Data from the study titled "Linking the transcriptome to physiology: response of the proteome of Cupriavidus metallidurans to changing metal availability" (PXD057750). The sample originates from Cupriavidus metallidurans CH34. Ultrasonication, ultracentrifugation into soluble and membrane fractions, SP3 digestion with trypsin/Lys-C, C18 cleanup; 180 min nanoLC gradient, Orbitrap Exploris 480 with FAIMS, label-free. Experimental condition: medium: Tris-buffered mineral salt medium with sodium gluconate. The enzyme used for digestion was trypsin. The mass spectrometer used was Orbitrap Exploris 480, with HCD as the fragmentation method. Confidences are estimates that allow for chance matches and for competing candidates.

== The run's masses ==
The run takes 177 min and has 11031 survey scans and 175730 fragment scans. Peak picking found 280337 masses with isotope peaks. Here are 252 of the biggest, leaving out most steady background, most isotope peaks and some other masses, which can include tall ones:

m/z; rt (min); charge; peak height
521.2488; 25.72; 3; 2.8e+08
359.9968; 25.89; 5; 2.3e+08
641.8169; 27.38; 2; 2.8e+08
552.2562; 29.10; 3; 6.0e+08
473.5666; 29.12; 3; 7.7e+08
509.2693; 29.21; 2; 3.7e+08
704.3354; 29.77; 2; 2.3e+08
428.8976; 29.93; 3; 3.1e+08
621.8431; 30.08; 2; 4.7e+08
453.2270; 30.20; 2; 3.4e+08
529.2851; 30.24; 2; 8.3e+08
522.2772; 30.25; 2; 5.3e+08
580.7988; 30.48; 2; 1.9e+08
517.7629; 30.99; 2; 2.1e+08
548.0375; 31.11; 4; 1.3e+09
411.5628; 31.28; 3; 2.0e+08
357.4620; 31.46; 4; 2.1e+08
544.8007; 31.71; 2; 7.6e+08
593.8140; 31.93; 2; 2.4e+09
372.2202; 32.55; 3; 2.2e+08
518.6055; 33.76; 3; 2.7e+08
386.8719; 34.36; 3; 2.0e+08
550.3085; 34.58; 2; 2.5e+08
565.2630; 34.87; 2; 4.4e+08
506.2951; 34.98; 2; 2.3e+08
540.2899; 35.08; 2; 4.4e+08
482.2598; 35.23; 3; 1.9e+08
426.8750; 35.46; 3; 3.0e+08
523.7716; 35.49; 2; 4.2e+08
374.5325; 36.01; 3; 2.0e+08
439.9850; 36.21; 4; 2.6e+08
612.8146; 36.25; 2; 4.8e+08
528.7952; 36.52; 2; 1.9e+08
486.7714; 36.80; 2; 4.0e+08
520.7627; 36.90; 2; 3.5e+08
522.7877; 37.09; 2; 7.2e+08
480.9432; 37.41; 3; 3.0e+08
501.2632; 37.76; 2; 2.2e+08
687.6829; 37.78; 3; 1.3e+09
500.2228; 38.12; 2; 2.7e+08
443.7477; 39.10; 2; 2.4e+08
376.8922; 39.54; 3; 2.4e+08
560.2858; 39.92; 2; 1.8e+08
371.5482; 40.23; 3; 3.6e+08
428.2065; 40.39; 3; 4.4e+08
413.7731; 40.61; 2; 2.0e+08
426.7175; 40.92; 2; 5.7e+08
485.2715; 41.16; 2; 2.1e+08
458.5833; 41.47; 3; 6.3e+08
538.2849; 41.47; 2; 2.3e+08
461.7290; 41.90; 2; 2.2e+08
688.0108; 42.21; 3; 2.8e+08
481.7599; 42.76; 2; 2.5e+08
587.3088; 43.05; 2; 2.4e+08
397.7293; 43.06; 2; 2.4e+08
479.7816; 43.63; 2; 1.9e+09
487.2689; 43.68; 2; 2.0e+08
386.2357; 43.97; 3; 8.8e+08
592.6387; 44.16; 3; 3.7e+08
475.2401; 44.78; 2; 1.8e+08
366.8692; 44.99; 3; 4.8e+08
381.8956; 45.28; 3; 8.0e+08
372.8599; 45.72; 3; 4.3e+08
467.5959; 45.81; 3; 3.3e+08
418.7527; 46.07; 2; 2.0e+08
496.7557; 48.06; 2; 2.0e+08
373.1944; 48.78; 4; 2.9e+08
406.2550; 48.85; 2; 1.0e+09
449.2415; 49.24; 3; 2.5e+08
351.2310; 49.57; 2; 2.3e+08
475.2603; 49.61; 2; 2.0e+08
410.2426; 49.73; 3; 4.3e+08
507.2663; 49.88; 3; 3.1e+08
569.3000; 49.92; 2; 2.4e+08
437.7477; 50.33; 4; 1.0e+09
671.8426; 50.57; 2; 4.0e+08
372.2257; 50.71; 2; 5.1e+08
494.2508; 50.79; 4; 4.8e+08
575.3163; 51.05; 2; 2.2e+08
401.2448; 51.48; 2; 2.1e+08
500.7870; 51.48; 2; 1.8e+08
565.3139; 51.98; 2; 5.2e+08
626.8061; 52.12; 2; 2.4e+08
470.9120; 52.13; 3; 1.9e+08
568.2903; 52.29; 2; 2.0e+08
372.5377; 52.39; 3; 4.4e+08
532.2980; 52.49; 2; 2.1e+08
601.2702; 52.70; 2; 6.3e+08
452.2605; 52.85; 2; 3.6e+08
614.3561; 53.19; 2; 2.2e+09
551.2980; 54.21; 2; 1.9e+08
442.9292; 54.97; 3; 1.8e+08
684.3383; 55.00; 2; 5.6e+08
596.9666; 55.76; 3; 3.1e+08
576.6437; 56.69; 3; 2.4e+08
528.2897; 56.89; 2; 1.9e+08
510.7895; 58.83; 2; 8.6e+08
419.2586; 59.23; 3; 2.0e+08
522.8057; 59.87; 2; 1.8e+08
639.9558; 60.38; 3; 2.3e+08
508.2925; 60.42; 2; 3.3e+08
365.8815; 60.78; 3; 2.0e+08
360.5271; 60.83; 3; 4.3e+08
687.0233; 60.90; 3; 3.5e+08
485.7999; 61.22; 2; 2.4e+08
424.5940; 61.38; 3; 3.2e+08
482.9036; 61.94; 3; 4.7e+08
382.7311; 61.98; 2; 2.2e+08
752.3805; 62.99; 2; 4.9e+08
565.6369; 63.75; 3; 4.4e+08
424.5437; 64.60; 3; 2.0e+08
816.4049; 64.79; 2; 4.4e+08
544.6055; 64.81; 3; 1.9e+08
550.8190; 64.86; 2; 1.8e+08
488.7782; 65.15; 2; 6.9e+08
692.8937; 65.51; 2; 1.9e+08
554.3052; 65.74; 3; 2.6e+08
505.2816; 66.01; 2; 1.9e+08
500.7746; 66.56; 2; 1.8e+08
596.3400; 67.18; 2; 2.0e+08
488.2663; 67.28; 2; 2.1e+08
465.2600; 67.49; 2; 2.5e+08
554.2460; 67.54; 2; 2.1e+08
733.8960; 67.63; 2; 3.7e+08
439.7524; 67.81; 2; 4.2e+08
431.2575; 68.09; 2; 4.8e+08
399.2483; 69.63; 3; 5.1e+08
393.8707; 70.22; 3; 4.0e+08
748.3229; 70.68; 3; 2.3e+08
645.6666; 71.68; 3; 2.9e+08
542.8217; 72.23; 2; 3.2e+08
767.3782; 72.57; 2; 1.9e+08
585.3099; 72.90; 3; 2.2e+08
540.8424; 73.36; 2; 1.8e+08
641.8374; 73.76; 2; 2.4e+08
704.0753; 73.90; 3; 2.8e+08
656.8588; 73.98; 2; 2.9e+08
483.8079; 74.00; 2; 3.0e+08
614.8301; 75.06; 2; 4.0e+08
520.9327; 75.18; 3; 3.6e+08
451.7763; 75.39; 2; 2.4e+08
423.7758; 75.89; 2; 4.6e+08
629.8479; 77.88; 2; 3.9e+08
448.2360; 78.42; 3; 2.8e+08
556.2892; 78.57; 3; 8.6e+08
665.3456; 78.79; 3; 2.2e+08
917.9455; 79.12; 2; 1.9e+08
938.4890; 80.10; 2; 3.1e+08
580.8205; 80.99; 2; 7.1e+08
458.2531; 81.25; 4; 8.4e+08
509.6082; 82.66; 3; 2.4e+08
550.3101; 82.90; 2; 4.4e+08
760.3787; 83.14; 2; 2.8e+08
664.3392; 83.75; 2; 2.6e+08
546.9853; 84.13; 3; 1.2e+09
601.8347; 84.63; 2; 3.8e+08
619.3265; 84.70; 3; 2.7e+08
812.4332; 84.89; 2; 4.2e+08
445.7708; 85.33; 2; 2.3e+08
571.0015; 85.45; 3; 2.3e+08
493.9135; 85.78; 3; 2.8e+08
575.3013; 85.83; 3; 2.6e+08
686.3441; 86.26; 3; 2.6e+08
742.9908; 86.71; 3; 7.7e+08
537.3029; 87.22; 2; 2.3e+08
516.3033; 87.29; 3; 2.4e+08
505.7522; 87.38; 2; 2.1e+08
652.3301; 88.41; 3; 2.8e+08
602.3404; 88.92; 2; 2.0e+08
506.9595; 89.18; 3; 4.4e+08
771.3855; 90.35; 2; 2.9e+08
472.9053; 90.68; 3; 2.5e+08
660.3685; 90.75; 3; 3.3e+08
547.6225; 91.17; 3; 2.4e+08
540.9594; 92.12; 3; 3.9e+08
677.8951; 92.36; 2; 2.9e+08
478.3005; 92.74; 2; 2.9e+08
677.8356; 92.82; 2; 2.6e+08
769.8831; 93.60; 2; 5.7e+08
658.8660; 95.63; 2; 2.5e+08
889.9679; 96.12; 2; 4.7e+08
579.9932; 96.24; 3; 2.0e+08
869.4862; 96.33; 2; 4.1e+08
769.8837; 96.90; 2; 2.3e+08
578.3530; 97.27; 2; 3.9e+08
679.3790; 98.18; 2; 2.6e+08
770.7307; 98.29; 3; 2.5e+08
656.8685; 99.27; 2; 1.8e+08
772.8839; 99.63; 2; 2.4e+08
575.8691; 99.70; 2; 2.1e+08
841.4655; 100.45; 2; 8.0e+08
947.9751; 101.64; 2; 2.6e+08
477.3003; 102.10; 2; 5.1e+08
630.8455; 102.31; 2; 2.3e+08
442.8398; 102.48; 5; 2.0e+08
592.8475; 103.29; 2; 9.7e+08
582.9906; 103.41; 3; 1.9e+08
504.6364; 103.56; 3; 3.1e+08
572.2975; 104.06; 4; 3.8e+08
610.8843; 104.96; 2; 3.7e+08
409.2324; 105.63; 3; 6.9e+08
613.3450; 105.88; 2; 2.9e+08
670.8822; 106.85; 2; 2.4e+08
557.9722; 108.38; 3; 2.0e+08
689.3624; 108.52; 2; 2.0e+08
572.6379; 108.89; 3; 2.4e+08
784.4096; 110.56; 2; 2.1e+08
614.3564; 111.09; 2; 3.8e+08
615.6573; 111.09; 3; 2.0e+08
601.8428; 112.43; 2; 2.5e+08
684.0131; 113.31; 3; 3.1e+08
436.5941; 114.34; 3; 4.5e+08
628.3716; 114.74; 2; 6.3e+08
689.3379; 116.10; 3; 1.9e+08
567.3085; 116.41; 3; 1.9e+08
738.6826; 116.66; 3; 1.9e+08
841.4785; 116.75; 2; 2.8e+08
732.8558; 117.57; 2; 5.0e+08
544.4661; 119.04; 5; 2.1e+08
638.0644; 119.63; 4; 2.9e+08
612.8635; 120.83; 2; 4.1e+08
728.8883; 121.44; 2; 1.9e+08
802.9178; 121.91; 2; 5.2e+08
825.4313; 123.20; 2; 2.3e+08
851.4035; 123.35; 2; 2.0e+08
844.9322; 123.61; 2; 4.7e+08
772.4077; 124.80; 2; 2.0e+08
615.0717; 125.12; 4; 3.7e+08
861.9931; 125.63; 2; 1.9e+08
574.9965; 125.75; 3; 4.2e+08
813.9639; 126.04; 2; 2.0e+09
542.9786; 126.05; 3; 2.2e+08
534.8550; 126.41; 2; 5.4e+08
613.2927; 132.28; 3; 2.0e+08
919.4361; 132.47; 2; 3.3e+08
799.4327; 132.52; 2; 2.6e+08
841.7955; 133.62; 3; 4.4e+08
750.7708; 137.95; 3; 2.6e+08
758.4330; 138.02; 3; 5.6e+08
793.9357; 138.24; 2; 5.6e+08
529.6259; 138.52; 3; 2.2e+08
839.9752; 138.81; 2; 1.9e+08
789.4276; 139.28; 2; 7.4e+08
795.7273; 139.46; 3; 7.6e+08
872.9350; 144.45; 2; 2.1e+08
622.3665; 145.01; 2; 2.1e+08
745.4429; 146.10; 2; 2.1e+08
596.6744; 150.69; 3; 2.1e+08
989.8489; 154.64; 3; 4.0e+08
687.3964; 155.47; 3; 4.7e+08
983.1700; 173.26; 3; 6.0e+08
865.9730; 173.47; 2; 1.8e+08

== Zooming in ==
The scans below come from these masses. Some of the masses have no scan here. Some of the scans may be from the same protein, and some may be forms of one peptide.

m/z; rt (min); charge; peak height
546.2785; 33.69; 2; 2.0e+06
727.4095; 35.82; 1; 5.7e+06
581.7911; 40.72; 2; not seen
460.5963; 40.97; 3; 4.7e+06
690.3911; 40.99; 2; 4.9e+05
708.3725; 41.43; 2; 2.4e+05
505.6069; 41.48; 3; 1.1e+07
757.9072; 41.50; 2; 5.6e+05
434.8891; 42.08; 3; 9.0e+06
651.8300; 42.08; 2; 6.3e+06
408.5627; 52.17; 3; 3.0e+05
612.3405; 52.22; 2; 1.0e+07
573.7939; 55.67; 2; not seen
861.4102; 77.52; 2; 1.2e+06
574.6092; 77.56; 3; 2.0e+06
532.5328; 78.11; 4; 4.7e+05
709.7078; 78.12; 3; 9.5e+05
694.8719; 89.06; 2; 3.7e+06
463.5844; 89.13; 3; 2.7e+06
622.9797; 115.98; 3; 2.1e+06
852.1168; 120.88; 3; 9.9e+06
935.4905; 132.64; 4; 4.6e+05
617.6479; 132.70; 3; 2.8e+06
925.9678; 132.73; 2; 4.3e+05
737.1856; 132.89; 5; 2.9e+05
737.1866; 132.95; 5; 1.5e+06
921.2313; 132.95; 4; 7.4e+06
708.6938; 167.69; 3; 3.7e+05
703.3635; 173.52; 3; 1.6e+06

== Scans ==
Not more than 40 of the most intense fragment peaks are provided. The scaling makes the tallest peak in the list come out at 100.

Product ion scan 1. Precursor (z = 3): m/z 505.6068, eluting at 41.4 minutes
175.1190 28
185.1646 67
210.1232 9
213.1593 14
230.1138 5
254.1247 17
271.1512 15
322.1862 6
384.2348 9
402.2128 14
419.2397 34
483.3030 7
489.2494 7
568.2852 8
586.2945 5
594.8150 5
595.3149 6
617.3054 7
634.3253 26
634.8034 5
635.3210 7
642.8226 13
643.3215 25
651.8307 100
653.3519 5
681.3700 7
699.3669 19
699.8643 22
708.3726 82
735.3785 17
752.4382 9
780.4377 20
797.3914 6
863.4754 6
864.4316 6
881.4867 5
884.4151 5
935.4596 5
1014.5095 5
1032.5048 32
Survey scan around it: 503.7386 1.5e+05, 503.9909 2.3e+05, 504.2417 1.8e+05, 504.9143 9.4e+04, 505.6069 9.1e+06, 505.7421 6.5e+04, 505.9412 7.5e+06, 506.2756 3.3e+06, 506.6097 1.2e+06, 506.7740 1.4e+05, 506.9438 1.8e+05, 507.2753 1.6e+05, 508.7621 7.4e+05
Identified fragments: 175.1190 [y1], 322.1862 [y2], 419.2397 [y3], 210.1232 [y3 2+], 634.3253 [y5], 735.3785 [y6], 864.4316 [y7], 935.4596 [y8], 1032.5048 [y9], 594.8150 [y10 2+], 651.8307 [y11 2+], 708.3726 [y12 2+], 213.1593 [b2], 483.3030 [b4], 780.4377 [b7], 881.4867 [b8], 402.2128 [y3-NH3], 489.2494 [y4-NH3], 617.3054 [y5-NH3], 1014.5095 [y9-H2O], 586.2945 [y10-NH3 2+], 642.8226 [y11-H2O 2+], 643.3215 [y11-NH3 2+], 699.3669 [y12-H2O 2+], 699.8643 [y12-NH3 2+], 863.4754 [b8-H2O], 185.1646 [a2], 752.4382 [a7], 230.1138 [internal TQ], 271.1512 [internal NR], 384.2348 [internal LNR], 595.3149 [y10 2+ M+1]
Shortlist:
- VLNRPAETQSPFR (99%)
Protein: Transcriptional regulator (GntR family) (Rmet_0833, Q1LQ57)

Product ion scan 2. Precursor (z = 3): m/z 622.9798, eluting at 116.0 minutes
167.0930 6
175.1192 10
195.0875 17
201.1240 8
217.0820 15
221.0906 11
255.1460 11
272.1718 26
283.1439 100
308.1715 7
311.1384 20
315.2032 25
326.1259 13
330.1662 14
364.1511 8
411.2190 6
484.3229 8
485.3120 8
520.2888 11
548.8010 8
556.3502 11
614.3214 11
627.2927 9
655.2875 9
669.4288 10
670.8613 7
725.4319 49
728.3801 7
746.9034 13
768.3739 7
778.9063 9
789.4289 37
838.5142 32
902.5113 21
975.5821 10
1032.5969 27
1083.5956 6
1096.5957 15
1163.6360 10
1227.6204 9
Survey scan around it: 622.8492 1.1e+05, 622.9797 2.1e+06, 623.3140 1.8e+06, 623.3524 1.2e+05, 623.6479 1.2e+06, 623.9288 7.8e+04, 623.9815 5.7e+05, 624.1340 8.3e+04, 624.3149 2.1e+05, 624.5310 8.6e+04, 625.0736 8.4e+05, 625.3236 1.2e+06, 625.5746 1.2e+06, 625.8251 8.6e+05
Identified fragments: 175.1192 [y1], 272.1718 [y2], 484.3229 [y4], 789.4289 [y7], 902.5113 [y8], 520.2888 [y9 2+], 1096.5957 [y10], 548.8010 [y10 2+], 1227.6204 [y11], 614.3214 [y11 2+], 670.8613 [y12 2+], 728.3801 [y13 2+], 778.9063 [y14 2+], 311.1384 [b2], 255.1460 [y2-NH3], 725.4319 [y7-CH4SO], 838.5142 [y8-CH4SO], 1032.5969 [y10-CH4SO], 1163.6360 [y11-CH4SO], 746.9034 [y14-CH4SO 2+], 283.1439 [a2], 167.0930 [internal GH-CO], 195.0875 [internal GH], 217.0820 [internal TD], 308.1715 [internal GHL], 326.1259 [internal MGH], 330.1662 [internal TDI], 364.1511 [internal FTD]
Shortlist:
- YFTDIMGHLGTM(ox)VIPR (99%)
Protein: Transcriptional regulator (GntR family) (Rmet_0833, Q1LQ57)

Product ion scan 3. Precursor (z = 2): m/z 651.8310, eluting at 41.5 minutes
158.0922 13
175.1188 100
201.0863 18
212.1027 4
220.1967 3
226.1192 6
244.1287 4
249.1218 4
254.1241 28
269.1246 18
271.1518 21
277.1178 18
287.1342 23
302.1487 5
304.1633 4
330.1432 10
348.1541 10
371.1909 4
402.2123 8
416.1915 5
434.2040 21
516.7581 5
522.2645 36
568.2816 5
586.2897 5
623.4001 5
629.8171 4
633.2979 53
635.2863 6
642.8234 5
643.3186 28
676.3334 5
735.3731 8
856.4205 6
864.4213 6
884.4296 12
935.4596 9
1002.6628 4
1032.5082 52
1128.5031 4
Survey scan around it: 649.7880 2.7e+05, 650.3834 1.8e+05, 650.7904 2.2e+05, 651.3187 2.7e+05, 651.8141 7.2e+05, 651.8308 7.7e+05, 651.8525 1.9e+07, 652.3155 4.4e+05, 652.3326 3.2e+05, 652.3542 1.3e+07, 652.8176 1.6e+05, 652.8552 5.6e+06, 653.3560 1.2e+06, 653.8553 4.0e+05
Relative to scan 1, this peptide measures about 212.15 Da lighter. The peaks in common include scan 1's y1, y6, y7, y8 and y9. Moved by the same mass: that scan's b4 to 271.1518 (b2 here), b7 to 568.2816 (b5 here).
Identified fragments: 175.1188 [y1], 735.3731 [y6], 864.4213 [y7], 935.4596 [y8], 1032.5082 [y9], 516.7581 [y9 2+], 271.1518 [b2], 568.2816 [b5], 884.4296 [b8], 158.0922 [y1-NH3], 402.2123 [y3-NH3], 586.2897 [y10-NH3 2+], 254.1241 [b2-NH3], 434.2040 [b8-NH3 2+], 856.4205 [a8], 642.8234 [parent-H2O 2+], 643.3186 [parent-NH3 2+], 201.0863 [internal AE]
Shortlist:
- NRPAETQSPFR (99%)
Protein: Transcriptional regulator (GntR family) (Rmet_0833, Q1LQ57)

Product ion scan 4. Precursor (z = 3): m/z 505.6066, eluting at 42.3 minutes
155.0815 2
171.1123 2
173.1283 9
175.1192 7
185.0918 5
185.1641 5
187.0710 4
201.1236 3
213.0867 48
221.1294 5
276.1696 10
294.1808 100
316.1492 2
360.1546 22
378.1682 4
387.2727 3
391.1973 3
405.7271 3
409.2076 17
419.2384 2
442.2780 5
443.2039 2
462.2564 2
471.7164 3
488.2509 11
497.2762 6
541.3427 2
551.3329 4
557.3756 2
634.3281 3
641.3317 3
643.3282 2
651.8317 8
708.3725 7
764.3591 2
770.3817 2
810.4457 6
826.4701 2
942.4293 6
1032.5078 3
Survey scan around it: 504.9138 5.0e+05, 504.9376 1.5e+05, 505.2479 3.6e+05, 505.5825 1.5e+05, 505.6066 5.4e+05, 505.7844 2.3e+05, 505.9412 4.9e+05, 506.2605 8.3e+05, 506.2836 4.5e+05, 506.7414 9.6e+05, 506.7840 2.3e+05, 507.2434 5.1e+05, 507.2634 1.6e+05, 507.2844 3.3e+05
Same precursor as scan 1. The peaks in common include that scan's y1, y3, y5, y9, y11 2+ and y12 2+.
Identified fragments: 175.1192 [y1], 419.2384 [y3], 634.3281 [y5], 1032.5078 [y9], 651.8317 [y11 2+], 708.3725 [y12 2+], 185.1641 [a2]
Shortlist:
- VLNRPAETQSPFR (85%)
- something else (15%)
Protein: Transcriptional regulator (GntR family) (Rmet_0833, Q1LQ57)

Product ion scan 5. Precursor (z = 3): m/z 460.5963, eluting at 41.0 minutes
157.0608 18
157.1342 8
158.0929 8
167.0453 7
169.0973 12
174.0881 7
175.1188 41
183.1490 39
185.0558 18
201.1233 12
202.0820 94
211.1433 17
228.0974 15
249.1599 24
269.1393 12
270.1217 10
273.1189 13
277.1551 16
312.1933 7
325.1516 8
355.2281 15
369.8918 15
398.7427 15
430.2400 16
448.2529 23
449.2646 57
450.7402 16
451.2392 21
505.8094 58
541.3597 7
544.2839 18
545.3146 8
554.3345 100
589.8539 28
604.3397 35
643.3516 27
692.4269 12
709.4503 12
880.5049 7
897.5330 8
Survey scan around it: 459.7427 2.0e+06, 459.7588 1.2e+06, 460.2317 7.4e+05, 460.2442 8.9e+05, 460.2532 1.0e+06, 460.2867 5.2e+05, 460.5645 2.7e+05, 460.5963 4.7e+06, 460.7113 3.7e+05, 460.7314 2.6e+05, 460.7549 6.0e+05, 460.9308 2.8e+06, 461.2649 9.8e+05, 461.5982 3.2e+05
Identified fragments: 175.1188 [y1], 541.3597 [y4], 709.4503 [y6], 355.2281 [y6 2+], 398.7427 [y7 2+], 897.5330 [y8], 449.2646 [y8 2+], 505.8094 [y9 2+], 554.3345 [y10 2+], 369.8918 [y10 3+], 589.8539 [y11 2+], 202.0820 [b2], 273.1189 [b3], 158.0929 [y1-NH3], 692.4269 [y6-NH3], 880.5049 [y8-NH3], 185.0558 [b2-NH3], 174.0881 [a2], 169.0973 [internal AP], 183.1490 [internal PL-CO], 211.1433 [internal PL], 312.1933 [internal PLT]
Shortlist:
- SNAPLTSPAPLRR (99%)
Protein: Transcriptional regulator (GntR family) (Rmet_0833, Q1LQ57)

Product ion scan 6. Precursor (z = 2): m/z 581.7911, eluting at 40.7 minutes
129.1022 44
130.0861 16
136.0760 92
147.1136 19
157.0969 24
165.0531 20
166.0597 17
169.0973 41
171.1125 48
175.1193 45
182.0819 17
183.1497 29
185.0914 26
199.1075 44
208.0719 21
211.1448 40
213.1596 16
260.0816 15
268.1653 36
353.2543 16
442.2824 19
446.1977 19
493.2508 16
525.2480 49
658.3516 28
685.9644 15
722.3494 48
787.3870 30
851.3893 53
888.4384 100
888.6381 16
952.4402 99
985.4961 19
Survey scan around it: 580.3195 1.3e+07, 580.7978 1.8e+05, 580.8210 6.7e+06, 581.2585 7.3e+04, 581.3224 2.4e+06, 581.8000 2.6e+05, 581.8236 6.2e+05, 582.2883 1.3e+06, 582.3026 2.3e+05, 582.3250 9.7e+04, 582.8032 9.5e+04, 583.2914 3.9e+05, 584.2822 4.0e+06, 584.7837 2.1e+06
Identified fragments: 175.1193 [y1], 722.3494 [y6], 851.3893 [y7], 952.4402 [y8], 525.2480 [y9 2+], 211.1448 [b2], 658.3516 [y6-CH4SO], 888.4384 [y8-CH4SO], 985.4961 [y9-CH4SO], 493.2508 [y9-CH4SO 2+], 183.1497 [a2]
Shortlist:
- LPTESEIM(ox)AR (99%)
Protein: Transcriptional regulator (GntR family) (Rmet_0833, Q1LQ57)

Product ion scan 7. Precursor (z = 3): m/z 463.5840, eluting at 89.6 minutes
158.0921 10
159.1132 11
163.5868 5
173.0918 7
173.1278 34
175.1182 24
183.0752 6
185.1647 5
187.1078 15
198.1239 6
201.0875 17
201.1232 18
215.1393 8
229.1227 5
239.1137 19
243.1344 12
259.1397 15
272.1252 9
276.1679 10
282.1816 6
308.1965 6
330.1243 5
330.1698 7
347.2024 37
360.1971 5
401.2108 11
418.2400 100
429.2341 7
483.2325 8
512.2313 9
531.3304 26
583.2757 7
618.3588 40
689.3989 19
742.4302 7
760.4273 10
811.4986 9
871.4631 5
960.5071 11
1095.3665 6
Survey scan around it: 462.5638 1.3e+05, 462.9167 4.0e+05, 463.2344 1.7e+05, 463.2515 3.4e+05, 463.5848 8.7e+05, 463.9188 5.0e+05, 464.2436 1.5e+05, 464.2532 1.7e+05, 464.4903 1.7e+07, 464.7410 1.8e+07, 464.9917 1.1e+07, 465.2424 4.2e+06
Identified fragments: 175.1182 [y1], 276.1679 [y2], 347.2024 [y3], 418.2400 [y4], 531.3304 [y5], 618.3588 [y6], 689.3989 [y7], 760.4273 [y8], 960.5071 [y10], 187.1078 [b2], 429.2341 [b4], 158.0921 [y1-NH3], 259.1397 [y2-NH3], 401.2108 [y4-NH3], 742.4302 [y8-H2O], 871.4631 [y9-H2O], 282.1816 [b3-H2O], 159.1132 [a2], 173.0918 [internal AT], 173.1278 [internal SL-CO], 183.0752 [internal EA-H2O], 201.0875 [internal EA], 201.1232 [internal SL], 215.1393 [internal LE-CO], 243.1344 [internal LE], 272.1252 [internal AEA]
Shortlist:
- VSLEAEAASLAATR (99%)
Protein: Transcriptional regulator (GntR family) (Rmet_0833, Q1LQ57)

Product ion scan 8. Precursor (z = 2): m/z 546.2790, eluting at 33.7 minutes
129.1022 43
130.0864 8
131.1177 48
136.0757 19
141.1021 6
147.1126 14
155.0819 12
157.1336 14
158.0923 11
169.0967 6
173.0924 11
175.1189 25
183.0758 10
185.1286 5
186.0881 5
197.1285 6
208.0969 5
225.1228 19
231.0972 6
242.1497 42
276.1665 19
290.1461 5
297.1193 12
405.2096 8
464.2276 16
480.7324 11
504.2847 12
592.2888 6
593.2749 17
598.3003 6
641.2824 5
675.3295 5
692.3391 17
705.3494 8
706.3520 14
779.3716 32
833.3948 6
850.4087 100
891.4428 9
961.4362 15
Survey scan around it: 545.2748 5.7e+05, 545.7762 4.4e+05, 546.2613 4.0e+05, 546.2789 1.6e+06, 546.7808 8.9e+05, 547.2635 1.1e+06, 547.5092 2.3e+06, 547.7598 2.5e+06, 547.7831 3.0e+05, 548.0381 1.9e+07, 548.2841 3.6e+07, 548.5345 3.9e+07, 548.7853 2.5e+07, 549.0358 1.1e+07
Identified fragments: 175.1189 [y1], 276.1665 [y2], 405.2096 [y3], 692.3391 [y6], 779.3716 [y7], 850.4087 [y8], 242.1497 [b2], 158.0923 [y1-NH3], 961.4362 [y9-NH3], 480.7324 [y9-H2O 2+], 225.1228 [b2-NH3], 231.0972 [internal ET]
Shortlist:
- LQASGMVETR (99%)
Protein: Transcriptional regulator (GntR family) (Rmet_0833, Q1LQ57)

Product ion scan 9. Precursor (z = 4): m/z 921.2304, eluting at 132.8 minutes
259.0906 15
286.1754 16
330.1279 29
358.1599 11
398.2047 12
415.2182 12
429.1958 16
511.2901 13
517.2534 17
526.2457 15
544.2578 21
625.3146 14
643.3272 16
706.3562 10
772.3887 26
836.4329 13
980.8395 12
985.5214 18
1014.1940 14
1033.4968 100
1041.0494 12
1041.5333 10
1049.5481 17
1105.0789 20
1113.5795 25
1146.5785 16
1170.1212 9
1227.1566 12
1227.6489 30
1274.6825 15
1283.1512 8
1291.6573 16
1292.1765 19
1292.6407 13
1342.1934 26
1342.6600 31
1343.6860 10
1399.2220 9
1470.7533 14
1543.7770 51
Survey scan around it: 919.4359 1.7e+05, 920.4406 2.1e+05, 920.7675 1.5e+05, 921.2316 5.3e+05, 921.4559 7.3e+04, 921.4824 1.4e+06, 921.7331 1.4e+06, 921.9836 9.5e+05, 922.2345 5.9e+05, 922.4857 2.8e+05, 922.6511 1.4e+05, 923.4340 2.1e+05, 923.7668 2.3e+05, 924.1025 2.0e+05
Identified fragments: 706.3562 [y6], 1033.4968 [y9], 517.2534 [y9 2+], 1146.5785 [y10], 1274.6825 [y11], 1543.7770 [y14], 772.3887 [y14 2+], 836.4329 [y15 2+], 985.5214 [y18 2+], 1049.5481 [y19 2+], 1113.5795 [y20 2+], 1170.1212 [y21 2+], 1227.1566 [y22 2+], 1291.6573 [y23 2+], 1342.1934 [y24 2+], 1470.7533 [y27 2+], 980.8395 [y27 3+], 286.1754 [b3], 415.2182 [b4], 544.2578 [b5], 643.3272 [b6], 1343.6860 [b13], 1041.0494 [y19-NH3 2+], 1105.0789 [y20-NH3 2+], 1283.1512 [y23-NH3 2+], 526.2457 [b5-H2O], 625.3146 [b6-H2O], 259.0906 [internal EE], 330.1279 [internal AEE], 358.1599 [internal EEV], 398.2047 [internal KPGD], 429.1958 [internal AEEV], 511.2901 [internal PGDKL], 1227.6489 [y22 2+ M+1]
Shortlist:
- TLAEEVVGSLTENIQQGQLKPGDKLPTESEIMAR (99%)
Protein: Transcriptional regulator (GntR family) (Rmet_0833, Q1LQ57)

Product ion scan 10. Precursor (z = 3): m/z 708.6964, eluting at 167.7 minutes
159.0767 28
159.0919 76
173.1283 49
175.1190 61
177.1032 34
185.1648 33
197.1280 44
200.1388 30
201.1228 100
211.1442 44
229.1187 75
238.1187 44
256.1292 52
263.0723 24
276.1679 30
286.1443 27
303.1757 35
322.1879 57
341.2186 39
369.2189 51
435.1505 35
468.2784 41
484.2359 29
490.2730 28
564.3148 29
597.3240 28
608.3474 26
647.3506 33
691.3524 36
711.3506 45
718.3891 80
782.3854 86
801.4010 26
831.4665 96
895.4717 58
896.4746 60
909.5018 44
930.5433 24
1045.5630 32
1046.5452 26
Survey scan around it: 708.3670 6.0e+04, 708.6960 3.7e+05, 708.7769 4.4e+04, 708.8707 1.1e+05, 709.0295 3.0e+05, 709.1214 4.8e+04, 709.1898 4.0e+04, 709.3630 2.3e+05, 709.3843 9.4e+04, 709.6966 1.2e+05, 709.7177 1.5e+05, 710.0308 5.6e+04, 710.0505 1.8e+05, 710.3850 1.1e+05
Identified fragments: 175.1190 [y1], 322.1879 [y2], 564.3148 [y4], 711.3506 [y5], 782.3854 [y6], 895.4717 [y7], 229.1187 [b2], 484.2359 [b5], 597.3240 [b6], 647.3506 [y5-CH4SO], 718.3891 [y6-CH4SO], 930.5433 [y8-CH4SO], 1045.5630 [y9-CH4SO], 201.1228 [a2], 238.1187 [internal PSA-H2O], 256.1292 [internal PSA], 896.4746 [y7 M+1]
Shortlist:
- IDPSAIVTAM(ox)DVLAM(ox)LEFR (99%)
Protein: Transcriptional regulator (GntR family) (Rmet_0833, Q1LQ57)

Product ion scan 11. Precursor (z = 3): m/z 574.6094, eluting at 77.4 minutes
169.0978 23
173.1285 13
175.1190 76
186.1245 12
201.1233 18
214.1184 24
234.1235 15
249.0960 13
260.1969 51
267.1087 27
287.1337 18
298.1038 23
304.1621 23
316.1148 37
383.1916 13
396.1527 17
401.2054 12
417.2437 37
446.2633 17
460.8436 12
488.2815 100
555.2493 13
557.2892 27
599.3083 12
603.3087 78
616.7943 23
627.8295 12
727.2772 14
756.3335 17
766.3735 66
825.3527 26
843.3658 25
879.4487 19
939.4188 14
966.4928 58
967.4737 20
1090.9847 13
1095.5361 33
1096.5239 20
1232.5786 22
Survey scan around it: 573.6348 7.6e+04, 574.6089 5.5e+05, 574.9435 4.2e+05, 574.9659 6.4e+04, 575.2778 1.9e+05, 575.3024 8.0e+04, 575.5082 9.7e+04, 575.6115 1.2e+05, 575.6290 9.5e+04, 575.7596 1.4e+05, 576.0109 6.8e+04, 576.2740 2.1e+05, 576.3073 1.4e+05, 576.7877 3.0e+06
Identified fragments: 175.1190 [y1], 304.1621 [y2], 417.2437 [y3], 488.2815 [y4], 603.3087 [y5], 766.3735 [y6], 879.4487 [y7], 966.4928 [y8], 1095.5361 [y9], 1232.5786 [y10], 616.7943 [y10 2+], 214.1184 [b2], 756.3335 [b6], 843.3658 [b7], 287.1337 [y2-NH3], 825.3527 [b7-H2O], 939.4188 [b8-NH3], 186.1245 [a2], 173.1285 [internal SI-CO], 201.1233 [internal SI], 249.0960 [internal EH-H2O], 267.1087 [internal EH], 396.1527 [internal EHE]
Shortlist:
- VNFEHESIYDAIER (99%)
Protein: Transcriptional regulator (GntR family) (Rmet_0833, Q1LQ57)

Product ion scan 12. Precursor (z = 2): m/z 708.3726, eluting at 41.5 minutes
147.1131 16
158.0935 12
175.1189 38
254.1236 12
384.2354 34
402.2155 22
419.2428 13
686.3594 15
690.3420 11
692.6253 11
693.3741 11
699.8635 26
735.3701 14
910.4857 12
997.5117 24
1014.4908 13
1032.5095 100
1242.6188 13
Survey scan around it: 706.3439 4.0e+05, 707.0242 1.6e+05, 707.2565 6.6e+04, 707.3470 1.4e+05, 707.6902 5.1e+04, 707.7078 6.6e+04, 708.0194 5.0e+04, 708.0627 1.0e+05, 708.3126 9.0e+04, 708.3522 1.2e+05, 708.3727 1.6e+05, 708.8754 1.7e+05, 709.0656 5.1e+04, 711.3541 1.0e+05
Compared with scan 4, this peptide measures about 99.07 Da lighter. Recurring here: scan 4's y1, y3 and y9.
Identified fragments: 175.1189 [y1], 419.2428 [y3], 735.3701 [y6], 1032.5095 [y9], 384.2354 [b3], 910.4857 [b8], 997.5117 [b9], 158.0935 [y1-NH3], 402.2155 [y3-NH3], 1014.4908 [y9-H2O], 699.8635 [parent-NH3 2+]
Shortlist:
- LNRPAETQSPFR (85%)
- something else (15%)
Protein: Transcriptional regulator (GntR family) (Rmet_0833, Q1LQ57)

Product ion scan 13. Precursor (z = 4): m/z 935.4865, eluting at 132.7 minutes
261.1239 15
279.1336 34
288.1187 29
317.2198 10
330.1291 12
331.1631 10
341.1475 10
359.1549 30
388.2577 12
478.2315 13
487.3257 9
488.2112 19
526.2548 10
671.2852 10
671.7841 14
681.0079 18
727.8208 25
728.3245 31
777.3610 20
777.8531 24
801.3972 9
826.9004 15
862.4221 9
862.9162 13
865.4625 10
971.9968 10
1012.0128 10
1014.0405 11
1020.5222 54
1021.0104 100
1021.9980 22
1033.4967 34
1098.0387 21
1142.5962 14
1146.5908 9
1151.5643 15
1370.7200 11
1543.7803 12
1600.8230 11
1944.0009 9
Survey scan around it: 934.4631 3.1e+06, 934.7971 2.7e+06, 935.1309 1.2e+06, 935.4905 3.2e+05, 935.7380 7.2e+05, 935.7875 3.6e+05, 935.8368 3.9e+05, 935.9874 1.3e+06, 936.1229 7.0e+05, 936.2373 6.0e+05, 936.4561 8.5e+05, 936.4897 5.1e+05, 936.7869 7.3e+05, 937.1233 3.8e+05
Identified fragments: 1033.4967 [y9], 1146.5908 [y10], 1543.7803 [y14], 1014.0405 [y18 2+], 1370.7200 [y24 2+], 526.2548 [b5-H2O]
Shortlist:
- TLAEEVVGSLTENIQQGQLK(cam)PGDKLPTESEIMAR (20%)
- TLAEEVVGSLTENIQQGQLKPGDK(cam)LPTESEIMAR (20%)
- something else (60%)
The doubt is over which residue is modified.
Protein: Transcriptional regulator (GntR family) (Rmet_0833, Q1LQ57), if the peptide is right

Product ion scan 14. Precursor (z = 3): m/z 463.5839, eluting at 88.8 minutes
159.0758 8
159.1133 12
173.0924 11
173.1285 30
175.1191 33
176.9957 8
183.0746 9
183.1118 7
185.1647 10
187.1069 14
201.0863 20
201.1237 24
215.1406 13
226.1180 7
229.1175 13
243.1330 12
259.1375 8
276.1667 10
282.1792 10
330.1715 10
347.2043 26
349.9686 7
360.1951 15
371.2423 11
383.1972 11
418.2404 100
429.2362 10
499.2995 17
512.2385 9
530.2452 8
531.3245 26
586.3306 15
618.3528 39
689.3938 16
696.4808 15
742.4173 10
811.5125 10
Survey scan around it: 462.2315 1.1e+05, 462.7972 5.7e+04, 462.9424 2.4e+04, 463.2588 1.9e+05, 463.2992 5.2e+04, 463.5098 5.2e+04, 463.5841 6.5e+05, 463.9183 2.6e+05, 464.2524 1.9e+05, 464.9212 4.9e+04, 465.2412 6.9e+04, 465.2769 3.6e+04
The same precursor as scan 7. Shared peaks include that scan's b4, y1, y2, y3, y4, y5, y6 and y7.
Identified fragments: 175.1191 [y1], 276.1667 [y2], 347.2043 [y3], 418.2404 [y4], 531.3245 [y5], 618.3528 [y6], 689.3938 [y7], 187.1069 [b2], 429.2362 [b4], 259.1375 [y2-NH3], 742.4173 [y8-H2O], 282.1792 [b3-H2O], 159.1133 [a2], 159.0758 [internal AS], 173.0924 [internal AT], 173.1285 [internal SL-CO], 183.0746 [internal EA-H2O], 183.1118 [internal SL-H2O], 201.0863 [internal EA], 201.1237 [internal SL], 215.1406 [internal LE-CO], 243.1330 [internal LE]
Shortlist:
- VSLEAEAASLAATR (99%)
Protein: Transcriptional regulator (GntR family) (Rmet_0833, Q1LQ57)

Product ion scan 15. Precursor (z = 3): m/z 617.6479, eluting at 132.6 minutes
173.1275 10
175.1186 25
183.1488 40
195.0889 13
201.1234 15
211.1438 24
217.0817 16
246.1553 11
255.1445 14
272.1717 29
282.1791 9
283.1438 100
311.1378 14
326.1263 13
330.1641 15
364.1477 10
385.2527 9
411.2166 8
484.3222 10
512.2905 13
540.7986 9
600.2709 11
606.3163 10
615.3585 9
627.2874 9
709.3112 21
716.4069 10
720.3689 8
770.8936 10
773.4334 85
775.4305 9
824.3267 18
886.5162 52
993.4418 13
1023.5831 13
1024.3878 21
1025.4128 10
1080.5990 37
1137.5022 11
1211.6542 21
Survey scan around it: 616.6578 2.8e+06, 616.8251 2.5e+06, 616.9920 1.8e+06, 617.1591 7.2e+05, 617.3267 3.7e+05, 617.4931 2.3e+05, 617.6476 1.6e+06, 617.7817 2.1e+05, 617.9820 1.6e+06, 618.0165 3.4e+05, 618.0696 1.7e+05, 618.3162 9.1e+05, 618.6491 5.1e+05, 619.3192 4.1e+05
Compared with scan 2, this peptide measures about 16.00 Da lighter. Shared peaks include that scan's b2, y1, y2 and y4. Moved by the same mass, divided by the ion's charge: that scan's y7 to 773.4334, y8 to 886.5162, y9 2+ to 512.2905, y10 to 1080.5990, y10 2+ to 540.7986.
Identified fragments: 175.1186 [y1], 272.1717 [y2], 385.2527 [y3], 484.3222 [y4], 615.3585 [y5], 716.4069 [y6], 773.4334 [y7], 886.5162 [y8], 1023.5831 [y9], 512.2905 [y9 2+], 1080.5990 [y10], 540.7986 [y10 2+], 1211.6542 [y11], 606.3163 [y11 2+], 720.3689 [y13 2+], 770.8936 [y14 2+], 311.1378 [b2], 255.1445 [y2-NH3], 283.1438 [a2], 183.1488 [internal IP-CO], 195.0889 [internal GH], 211.1438 [internal IP], 217.0817 [internal TD], 326.1263 [internal MGH], 330.1641 [internal TDI], 364.1477 [internal FTD]
Shortlist:
- YFTDIMGHLGTMVIPR (99%)
Protein: Transcriptional regulator (GntR family) (Rmet_0833, Q1LQ57)

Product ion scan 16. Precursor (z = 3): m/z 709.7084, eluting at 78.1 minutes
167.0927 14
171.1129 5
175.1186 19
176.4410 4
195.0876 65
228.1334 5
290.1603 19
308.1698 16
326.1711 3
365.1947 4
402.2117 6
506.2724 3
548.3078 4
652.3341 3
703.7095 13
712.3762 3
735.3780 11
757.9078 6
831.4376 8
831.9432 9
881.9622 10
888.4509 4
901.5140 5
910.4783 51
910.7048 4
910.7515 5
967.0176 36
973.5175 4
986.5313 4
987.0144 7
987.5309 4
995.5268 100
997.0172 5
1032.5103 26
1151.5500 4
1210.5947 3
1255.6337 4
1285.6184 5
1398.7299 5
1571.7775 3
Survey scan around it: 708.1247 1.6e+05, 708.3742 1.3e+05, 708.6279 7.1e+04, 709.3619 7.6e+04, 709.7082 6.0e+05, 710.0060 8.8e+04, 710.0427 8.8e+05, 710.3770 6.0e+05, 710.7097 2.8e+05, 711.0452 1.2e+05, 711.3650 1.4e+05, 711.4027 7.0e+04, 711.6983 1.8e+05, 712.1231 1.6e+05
Compared with scan 1, the neutral mass is about 612.30 Da heavier. Recurring here: that scan's y1, y6 and y9.
Identified fragments: 175.1186 [y1], 506.2724 [y4], 735.3780 [y6], 1032.5103 [y9], 757.9078 [y13 2+], 831.4376 [y14 2+], 881.9622 [y15 2+], 910.4783 [y16 2+], 967.0176 [y17 2+], 995.5268 [y18 2+], 195.0876 [b2], 308.1698 [b3], 365.1947 [b4], 712.3762 [b7], 548.3078 [b10 2+], 402.2117 [y3-NH3], 1285.6184 [y11-NH3], 986.5313 [y18-H2O 2+], 987.0144 [y18-NH3 2+], 290.1603 [b3-H2O], 167.0927 [a2], 703.7095 [parent-H2O 3+], 171.1129 [internal GI], 228.1334 [internal LN], 831.9432 [y14 2+ M+1]
Shortlist:
- HGIGTFVLNRPAETQSPFR (99%)
Protein: Transcriptional regulator (GntR family) (Rmet_0833, Q1LQ57)

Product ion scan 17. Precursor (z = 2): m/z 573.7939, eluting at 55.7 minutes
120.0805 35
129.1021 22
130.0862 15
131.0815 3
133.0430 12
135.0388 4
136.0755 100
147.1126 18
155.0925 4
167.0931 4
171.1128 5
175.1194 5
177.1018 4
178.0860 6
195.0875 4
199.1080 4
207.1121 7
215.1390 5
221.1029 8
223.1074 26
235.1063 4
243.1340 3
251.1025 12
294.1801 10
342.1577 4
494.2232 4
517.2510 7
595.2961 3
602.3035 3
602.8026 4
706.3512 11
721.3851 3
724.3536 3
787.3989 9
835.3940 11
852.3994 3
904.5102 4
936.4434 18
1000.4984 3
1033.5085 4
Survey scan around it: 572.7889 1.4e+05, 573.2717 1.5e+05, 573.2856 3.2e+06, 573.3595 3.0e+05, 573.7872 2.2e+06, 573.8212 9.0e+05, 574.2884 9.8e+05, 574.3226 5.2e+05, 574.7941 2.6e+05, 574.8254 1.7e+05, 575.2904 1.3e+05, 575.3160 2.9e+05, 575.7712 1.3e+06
Against scan 6, the neutral mass is about 15.99 Da lighter. Recurring here: that scan's y1. Shifted by that mass, divided by the ion's charge: that scan's y6 to 706.3512, y7 to 835.3940, y8 to 936.4434, y9 2+ to 517.2510.
Identified fragments: 175.1194 [y1], 706.3512 [y6], 835.3940 [y7], 936.4434 [y8], 1033.5085 [y9], 517.2510 [y9 2+], 602.3035 [y5-NH3], 294.1801 [b3-H2O]
Shortlist:
- LPTESEIMAR (99%)
Protein: Transcriptional regulator (GntR family) (Rmet_0833, Q1LQ57)

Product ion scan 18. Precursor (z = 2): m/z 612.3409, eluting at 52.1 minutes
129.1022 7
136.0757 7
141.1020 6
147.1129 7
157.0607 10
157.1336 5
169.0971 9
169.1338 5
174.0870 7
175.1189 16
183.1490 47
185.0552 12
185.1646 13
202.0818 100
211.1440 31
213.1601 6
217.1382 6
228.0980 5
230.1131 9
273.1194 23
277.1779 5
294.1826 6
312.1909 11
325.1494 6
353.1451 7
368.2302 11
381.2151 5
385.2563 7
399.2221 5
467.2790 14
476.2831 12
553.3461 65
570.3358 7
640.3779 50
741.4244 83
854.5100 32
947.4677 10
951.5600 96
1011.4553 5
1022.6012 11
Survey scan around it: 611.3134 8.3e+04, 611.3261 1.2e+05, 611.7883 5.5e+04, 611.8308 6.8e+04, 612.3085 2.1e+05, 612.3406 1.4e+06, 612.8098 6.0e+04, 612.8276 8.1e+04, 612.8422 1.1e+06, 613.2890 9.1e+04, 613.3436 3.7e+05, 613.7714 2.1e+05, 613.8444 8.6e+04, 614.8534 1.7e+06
Compared with scan 5, the neutral mass is about 156.10 Da lighter. The peaks in common include scan 5's b2, b3 and y1. Shifted by that mass, divided by the ion's charge: that scan's y4 to 385.2563 (y3 here), y6 to 553.3461 (y5 here), y8 to 741.4244 (y7 here), y10 2+ to 476.2831 (y9 2+ here).
Identified fragments: 175.1189 [y1], 385.2563 [y3], 553.3461 [y5], 640.3779 [y6], 741.4244 [y7], 854.5100 [y8], 951.5600 [y9], 476.2831 [y9 2+], 1022.6012 [y10], 202.0818 [b2], 273.1194 [b3], 368.2302 [y3-NH3], 467.2790 [y9-H2O 2+], 185.0552 [b2-NH3], 353.1451 [b4-NH3], 174.0870 [a2], 141.1020 [internal AP-CO], 169.0971 [internal AP], 183.1490 [internal PL-CO], 211.1440 [internal PL], 294.1826 [internal PLT-H2O], 312.1909 [internal PLT], 399.2221 [internal PLTS]
Shortlist:
- SNAPLTSPAPLR (99%)
Protein: Transcriptional regulator (GntR family) (Rmet_0833, Q1LQ57)

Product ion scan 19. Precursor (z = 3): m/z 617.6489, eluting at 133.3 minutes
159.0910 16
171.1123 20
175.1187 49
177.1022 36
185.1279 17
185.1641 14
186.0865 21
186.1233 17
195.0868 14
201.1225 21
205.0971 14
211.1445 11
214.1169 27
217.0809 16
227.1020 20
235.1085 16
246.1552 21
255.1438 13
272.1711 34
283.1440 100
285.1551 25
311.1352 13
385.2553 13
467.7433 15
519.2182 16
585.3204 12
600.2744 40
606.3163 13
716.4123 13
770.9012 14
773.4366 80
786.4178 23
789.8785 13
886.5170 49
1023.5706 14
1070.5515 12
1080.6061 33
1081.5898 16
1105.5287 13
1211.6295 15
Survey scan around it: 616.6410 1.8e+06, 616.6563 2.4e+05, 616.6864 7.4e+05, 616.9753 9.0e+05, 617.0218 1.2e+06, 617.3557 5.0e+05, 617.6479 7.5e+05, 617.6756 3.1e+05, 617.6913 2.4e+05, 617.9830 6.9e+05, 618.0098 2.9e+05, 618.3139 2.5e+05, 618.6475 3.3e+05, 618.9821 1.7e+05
Same precursor as scan 15. Shared peaks include scan 15's y6, y7, y8, y9, y10, y11, y11 2+ and y14 2+.
Identified fragments: 175.1187 [y1], 272.1711 [y2], 385.2553 [y3], 716.4123 [y6], 773.4366 [y7], 886.5170 [y8], 1023.5706 [y9], 1080.6061 [y10], 1211.6295 [y11], 606.3163 [y11 2+], 770.9012 [y14 2+], 311.1352 [b2], 255.1438 [y2-NH3], 283.1440 [a2], 171.1123 [internal LG], 195.0868 [internal GH], 211.1445 [internal IP], 217.0809 [internal TD]
Shortlist:
- YFTDIMGHLGTMVIPR (99%)
Protein: Transcriptional regulator (GntR family) (Rmet_0833, Q1LQ57)

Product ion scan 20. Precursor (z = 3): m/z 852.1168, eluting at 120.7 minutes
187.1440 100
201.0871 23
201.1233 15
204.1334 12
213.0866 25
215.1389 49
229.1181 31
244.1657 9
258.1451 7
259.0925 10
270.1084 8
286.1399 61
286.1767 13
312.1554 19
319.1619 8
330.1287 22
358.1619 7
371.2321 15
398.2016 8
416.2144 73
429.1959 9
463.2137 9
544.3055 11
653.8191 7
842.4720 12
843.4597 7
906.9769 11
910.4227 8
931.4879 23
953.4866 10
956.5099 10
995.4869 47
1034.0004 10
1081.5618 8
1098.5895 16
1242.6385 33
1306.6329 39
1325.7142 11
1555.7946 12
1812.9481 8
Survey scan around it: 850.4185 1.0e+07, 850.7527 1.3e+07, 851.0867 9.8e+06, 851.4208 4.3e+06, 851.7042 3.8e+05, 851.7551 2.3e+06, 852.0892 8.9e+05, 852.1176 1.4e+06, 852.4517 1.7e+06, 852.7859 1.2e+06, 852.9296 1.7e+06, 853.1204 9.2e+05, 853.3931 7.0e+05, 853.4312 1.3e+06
Compared with scan 9, this peptide measures about 1127.56 Da lighter. Recurring here: that scan's b3. Shifted by that mass, divided by the ion's charge: that scan's y14 to 416.2144 (y4 here), y27 2+ to 906.9769 (y17 2+ here).
Identified fragments: 319.1619 [y3], 416.2144 [y4], 544.3055 [y5], 842.4720 [y8], 1098.5895 [y10], 1325.7142 [y12], 1555.7946 [y14], 1812.9481 [y17], 906.9769 [y17 2+], 956.5099 [y18 2+], 215.1389 [b2], 286.1767 [b3], 398.2016 [y4-H2O], 1081.5618 [y10-NH3], 187.1440 [a2], 201.0871 [internal AE], 201.1233 [internal SL], 229.1181 [internal EV], 258.1451 [internal GSL], 259.0925 [internal EE], 270.1084 [internal PGD], 330.1287 [internal AEE], 358.1619 [internal EEV], 429.1959 [internal AEEV]
Shortlist:
- TLAEEVVGSLTENIQQGQLKPGDK (90%)
Protein: Transcriptional regulator (GntR family) (Rmet_0833, Q1LQ57)

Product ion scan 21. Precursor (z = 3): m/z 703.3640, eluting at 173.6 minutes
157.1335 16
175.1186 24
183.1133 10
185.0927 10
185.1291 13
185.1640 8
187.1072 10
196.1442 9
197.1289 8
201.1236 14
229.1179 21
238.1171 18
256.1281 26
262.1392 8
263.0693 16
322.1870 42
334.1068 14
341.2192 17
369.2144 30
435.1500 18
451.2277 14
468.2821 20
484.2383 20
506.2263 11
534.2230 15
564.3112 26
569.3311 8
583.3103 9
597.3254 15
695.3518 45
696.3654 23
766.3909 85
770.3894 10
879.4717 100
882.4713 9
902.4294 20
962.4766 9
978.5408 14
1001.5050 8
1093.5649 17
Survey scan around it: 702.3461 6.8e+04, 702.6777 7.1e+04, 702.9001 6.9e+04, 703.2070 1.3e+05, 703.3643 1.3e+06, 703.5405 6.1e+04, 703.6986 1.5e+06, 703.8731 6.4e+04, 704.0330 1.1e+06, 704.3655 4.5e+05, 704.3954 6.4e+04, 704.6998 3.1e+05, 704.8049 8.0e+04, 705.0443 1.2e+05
Compared with scan 10, the neutral mass is about 16.00 Da lighter. Recurring here: that scan's b2, b5, b6, y1, y2 and y4. Shifted by that mass: scan 10's y5 to 695.3518, y6 to 766.3909, y7 to 879.4717.
Identified fragments: 175.1186 [y1], 322.1870 [y2], 451.2277 [y3], 564.3112 [y4], 695.3518 [y5], 766.3909 [y6], 879.4717 [y7], 978.5408 [y8], 1093.5649 [y9], 229.1179 [b2], 484.2383 [b5], 597.3254 [b6], 201.1236 [a2], 569.3311 [a6], 157.1335 [internal AI-CO], 185.0927 [internal PS], 185.1291 [internal AI], 238.1171 [internal PSA-H2O], 256.1281 [internal PSA], 263.0693 [internal M(ox)D], 334.1068 [internal AM(ox)D], 369.2144 [internal PSAI], 435.1500 [internal TAM(ox)D], 468.2821 [internal PSAIV]
Shortlist:
- IDPSAIVTAM(ox)DVLAMLEFR (99%)
Protein: Transcriptional regulator (GntR family) (Rmet_0833, Q1LQ57)

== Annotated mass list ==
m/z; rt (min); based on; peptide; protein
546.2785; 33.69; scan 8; LQASGMVETR; Transcriptional regulator (GntR family) (Q1LQ57)
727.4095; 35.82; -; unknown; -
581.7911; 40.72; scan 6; LPTESEIM(ox)AR; Transcriptional regulator (GntR family) (Q1LQ57)
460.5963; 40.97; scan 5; SNAPLTSPAPLRR; Transcriptional regulator (GntR family) (Q1LQ57)
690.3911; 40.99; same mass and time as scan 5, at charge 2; SNAPLTSPAPLRR; Transcriptional regulator (GntR family) (Q1LQ57)
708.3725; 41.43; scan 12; LNRPAETQSPFR; Transcriptional regulator (GntR family) (Q1LQ57)
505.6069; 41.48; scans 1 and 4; VLNRPAETQSPFR; Transcriptional regulator (GntR family) (Q1LQ57)
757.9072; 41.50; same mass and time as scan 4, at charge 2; VLNRPAETQSPFR; Transcriptional regulator (GntR family) (Q1LQ57)
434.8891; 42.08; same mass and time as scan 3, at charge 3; NRPAETQSPFR; Transcriptional regulator (GntR family) (Q1LQ57)
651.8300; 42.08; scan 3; NRPAETQSPFR; Transcriptional regulator (GntR family) (Q1LQ57)
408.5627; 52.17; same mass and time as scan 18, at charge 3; SNAPLTSPAPLR; Transcriptional regulator (GntR family) (Q1LQ57)
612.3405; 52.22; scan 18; SNAPLTSPAPLR; Transcriptional regulator (GntR family) (Q1LQ57)
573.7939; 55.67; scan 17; LPTESEIMAR; Transcriptional regulator (GntR family) (Q1LQ57)
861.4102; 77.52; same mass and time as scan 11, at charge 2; VNFEHESIYDAIER; Transcriptional regulator (GntR family) (Q1LQ57)
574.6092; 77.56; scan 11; VNFEHESIYDAIER; Transcriptional regulator (GntR family) (Q1LQ57)
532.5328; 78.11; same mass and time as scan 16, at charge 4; HGIGTFVLNRPAETQSPFR; Transcriptional regulator (GntR family) (Q1LQ57)
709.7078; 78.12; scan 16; HGIGTFVLNRPAETQSPFR; Transcriptional regulator (GntR family) (Q1LQ57)
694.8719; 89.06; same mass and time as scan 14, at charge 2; VSLEAEAASLAATR; Transcriptional regulator (GntR family) (Q1LQ57)
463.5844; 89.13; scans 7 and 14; VSLEAEAASLAATR; Transcriptional regulator (GntR family) (Q1LQ57)
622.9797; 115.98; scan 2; YFTDIMGHLGTM(ox)VIPR; Transcriptional regulator (GntR family) (Q1LQ57)
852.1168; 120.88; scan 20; TLAEEVVGSLTENIQQGQLKPGDK; Transcriptional regulator (GntR family) (Q1LQ57)
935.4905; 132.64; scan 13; TLAEEVVGSLTENIQQGQLK(cam)PGDKLPTESEIMAR (only a guess); Transcriptional regulator (GntR family) (Q1LQ57), if the peptide is right
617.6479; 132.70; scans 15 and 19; YFTDIMGHLGTMVIPR; Transcriptional regulator (GntR family) (Q1LQ57)
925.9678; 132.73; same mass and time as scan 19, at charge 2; YFTDIMGHLGTMVIPR; Transcriptional regulator (GntR family) (Q1LQ57)
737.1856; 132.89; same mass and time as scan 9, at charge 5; TLAEEVVGSLTENIQQGQLKPGDKLPTESEIMAR; Transcriptional regulator (GntR family) (Q1LQ57)
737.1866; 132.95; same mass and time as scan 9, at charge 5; TLAEEVVGSLTENIQQGQLKPGDKLPTESEIMAR; Transcriptional regulator (GntR family) (Q1LQ57)
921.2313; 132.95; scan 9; TLAEEVVGSLTENIQQGQLKPGDKLPTESEIMAR; Transcriptional regulator (GntR family) (Q1LQ57)
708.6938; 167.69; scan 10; IDPSAIVTAM(ox)DVLAM(ox)LEFR; Transcriptional regulator (GntR family) (Q1LQ57)
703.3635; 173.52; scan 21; IDPSAIVTAM(ox)DVLAMLEFR; Transcriptional regulator (GntR family) (Q1LQ57)

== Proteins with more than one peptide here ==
- Scans 1, 2, 3, 4, 5, 6, 7, 8, 9, 10, 11, 12, 14, 15, 16, 17, 18, 19, 20 and 21: 14 peptides of Transcriptional regulator (GntR family) (Rmet_0833, Q1LQ57). These scans cover residues 25-37, 41-74, 89-150, 195-210 and 227-240 of its 272 residues. Scan 13 may belong here too.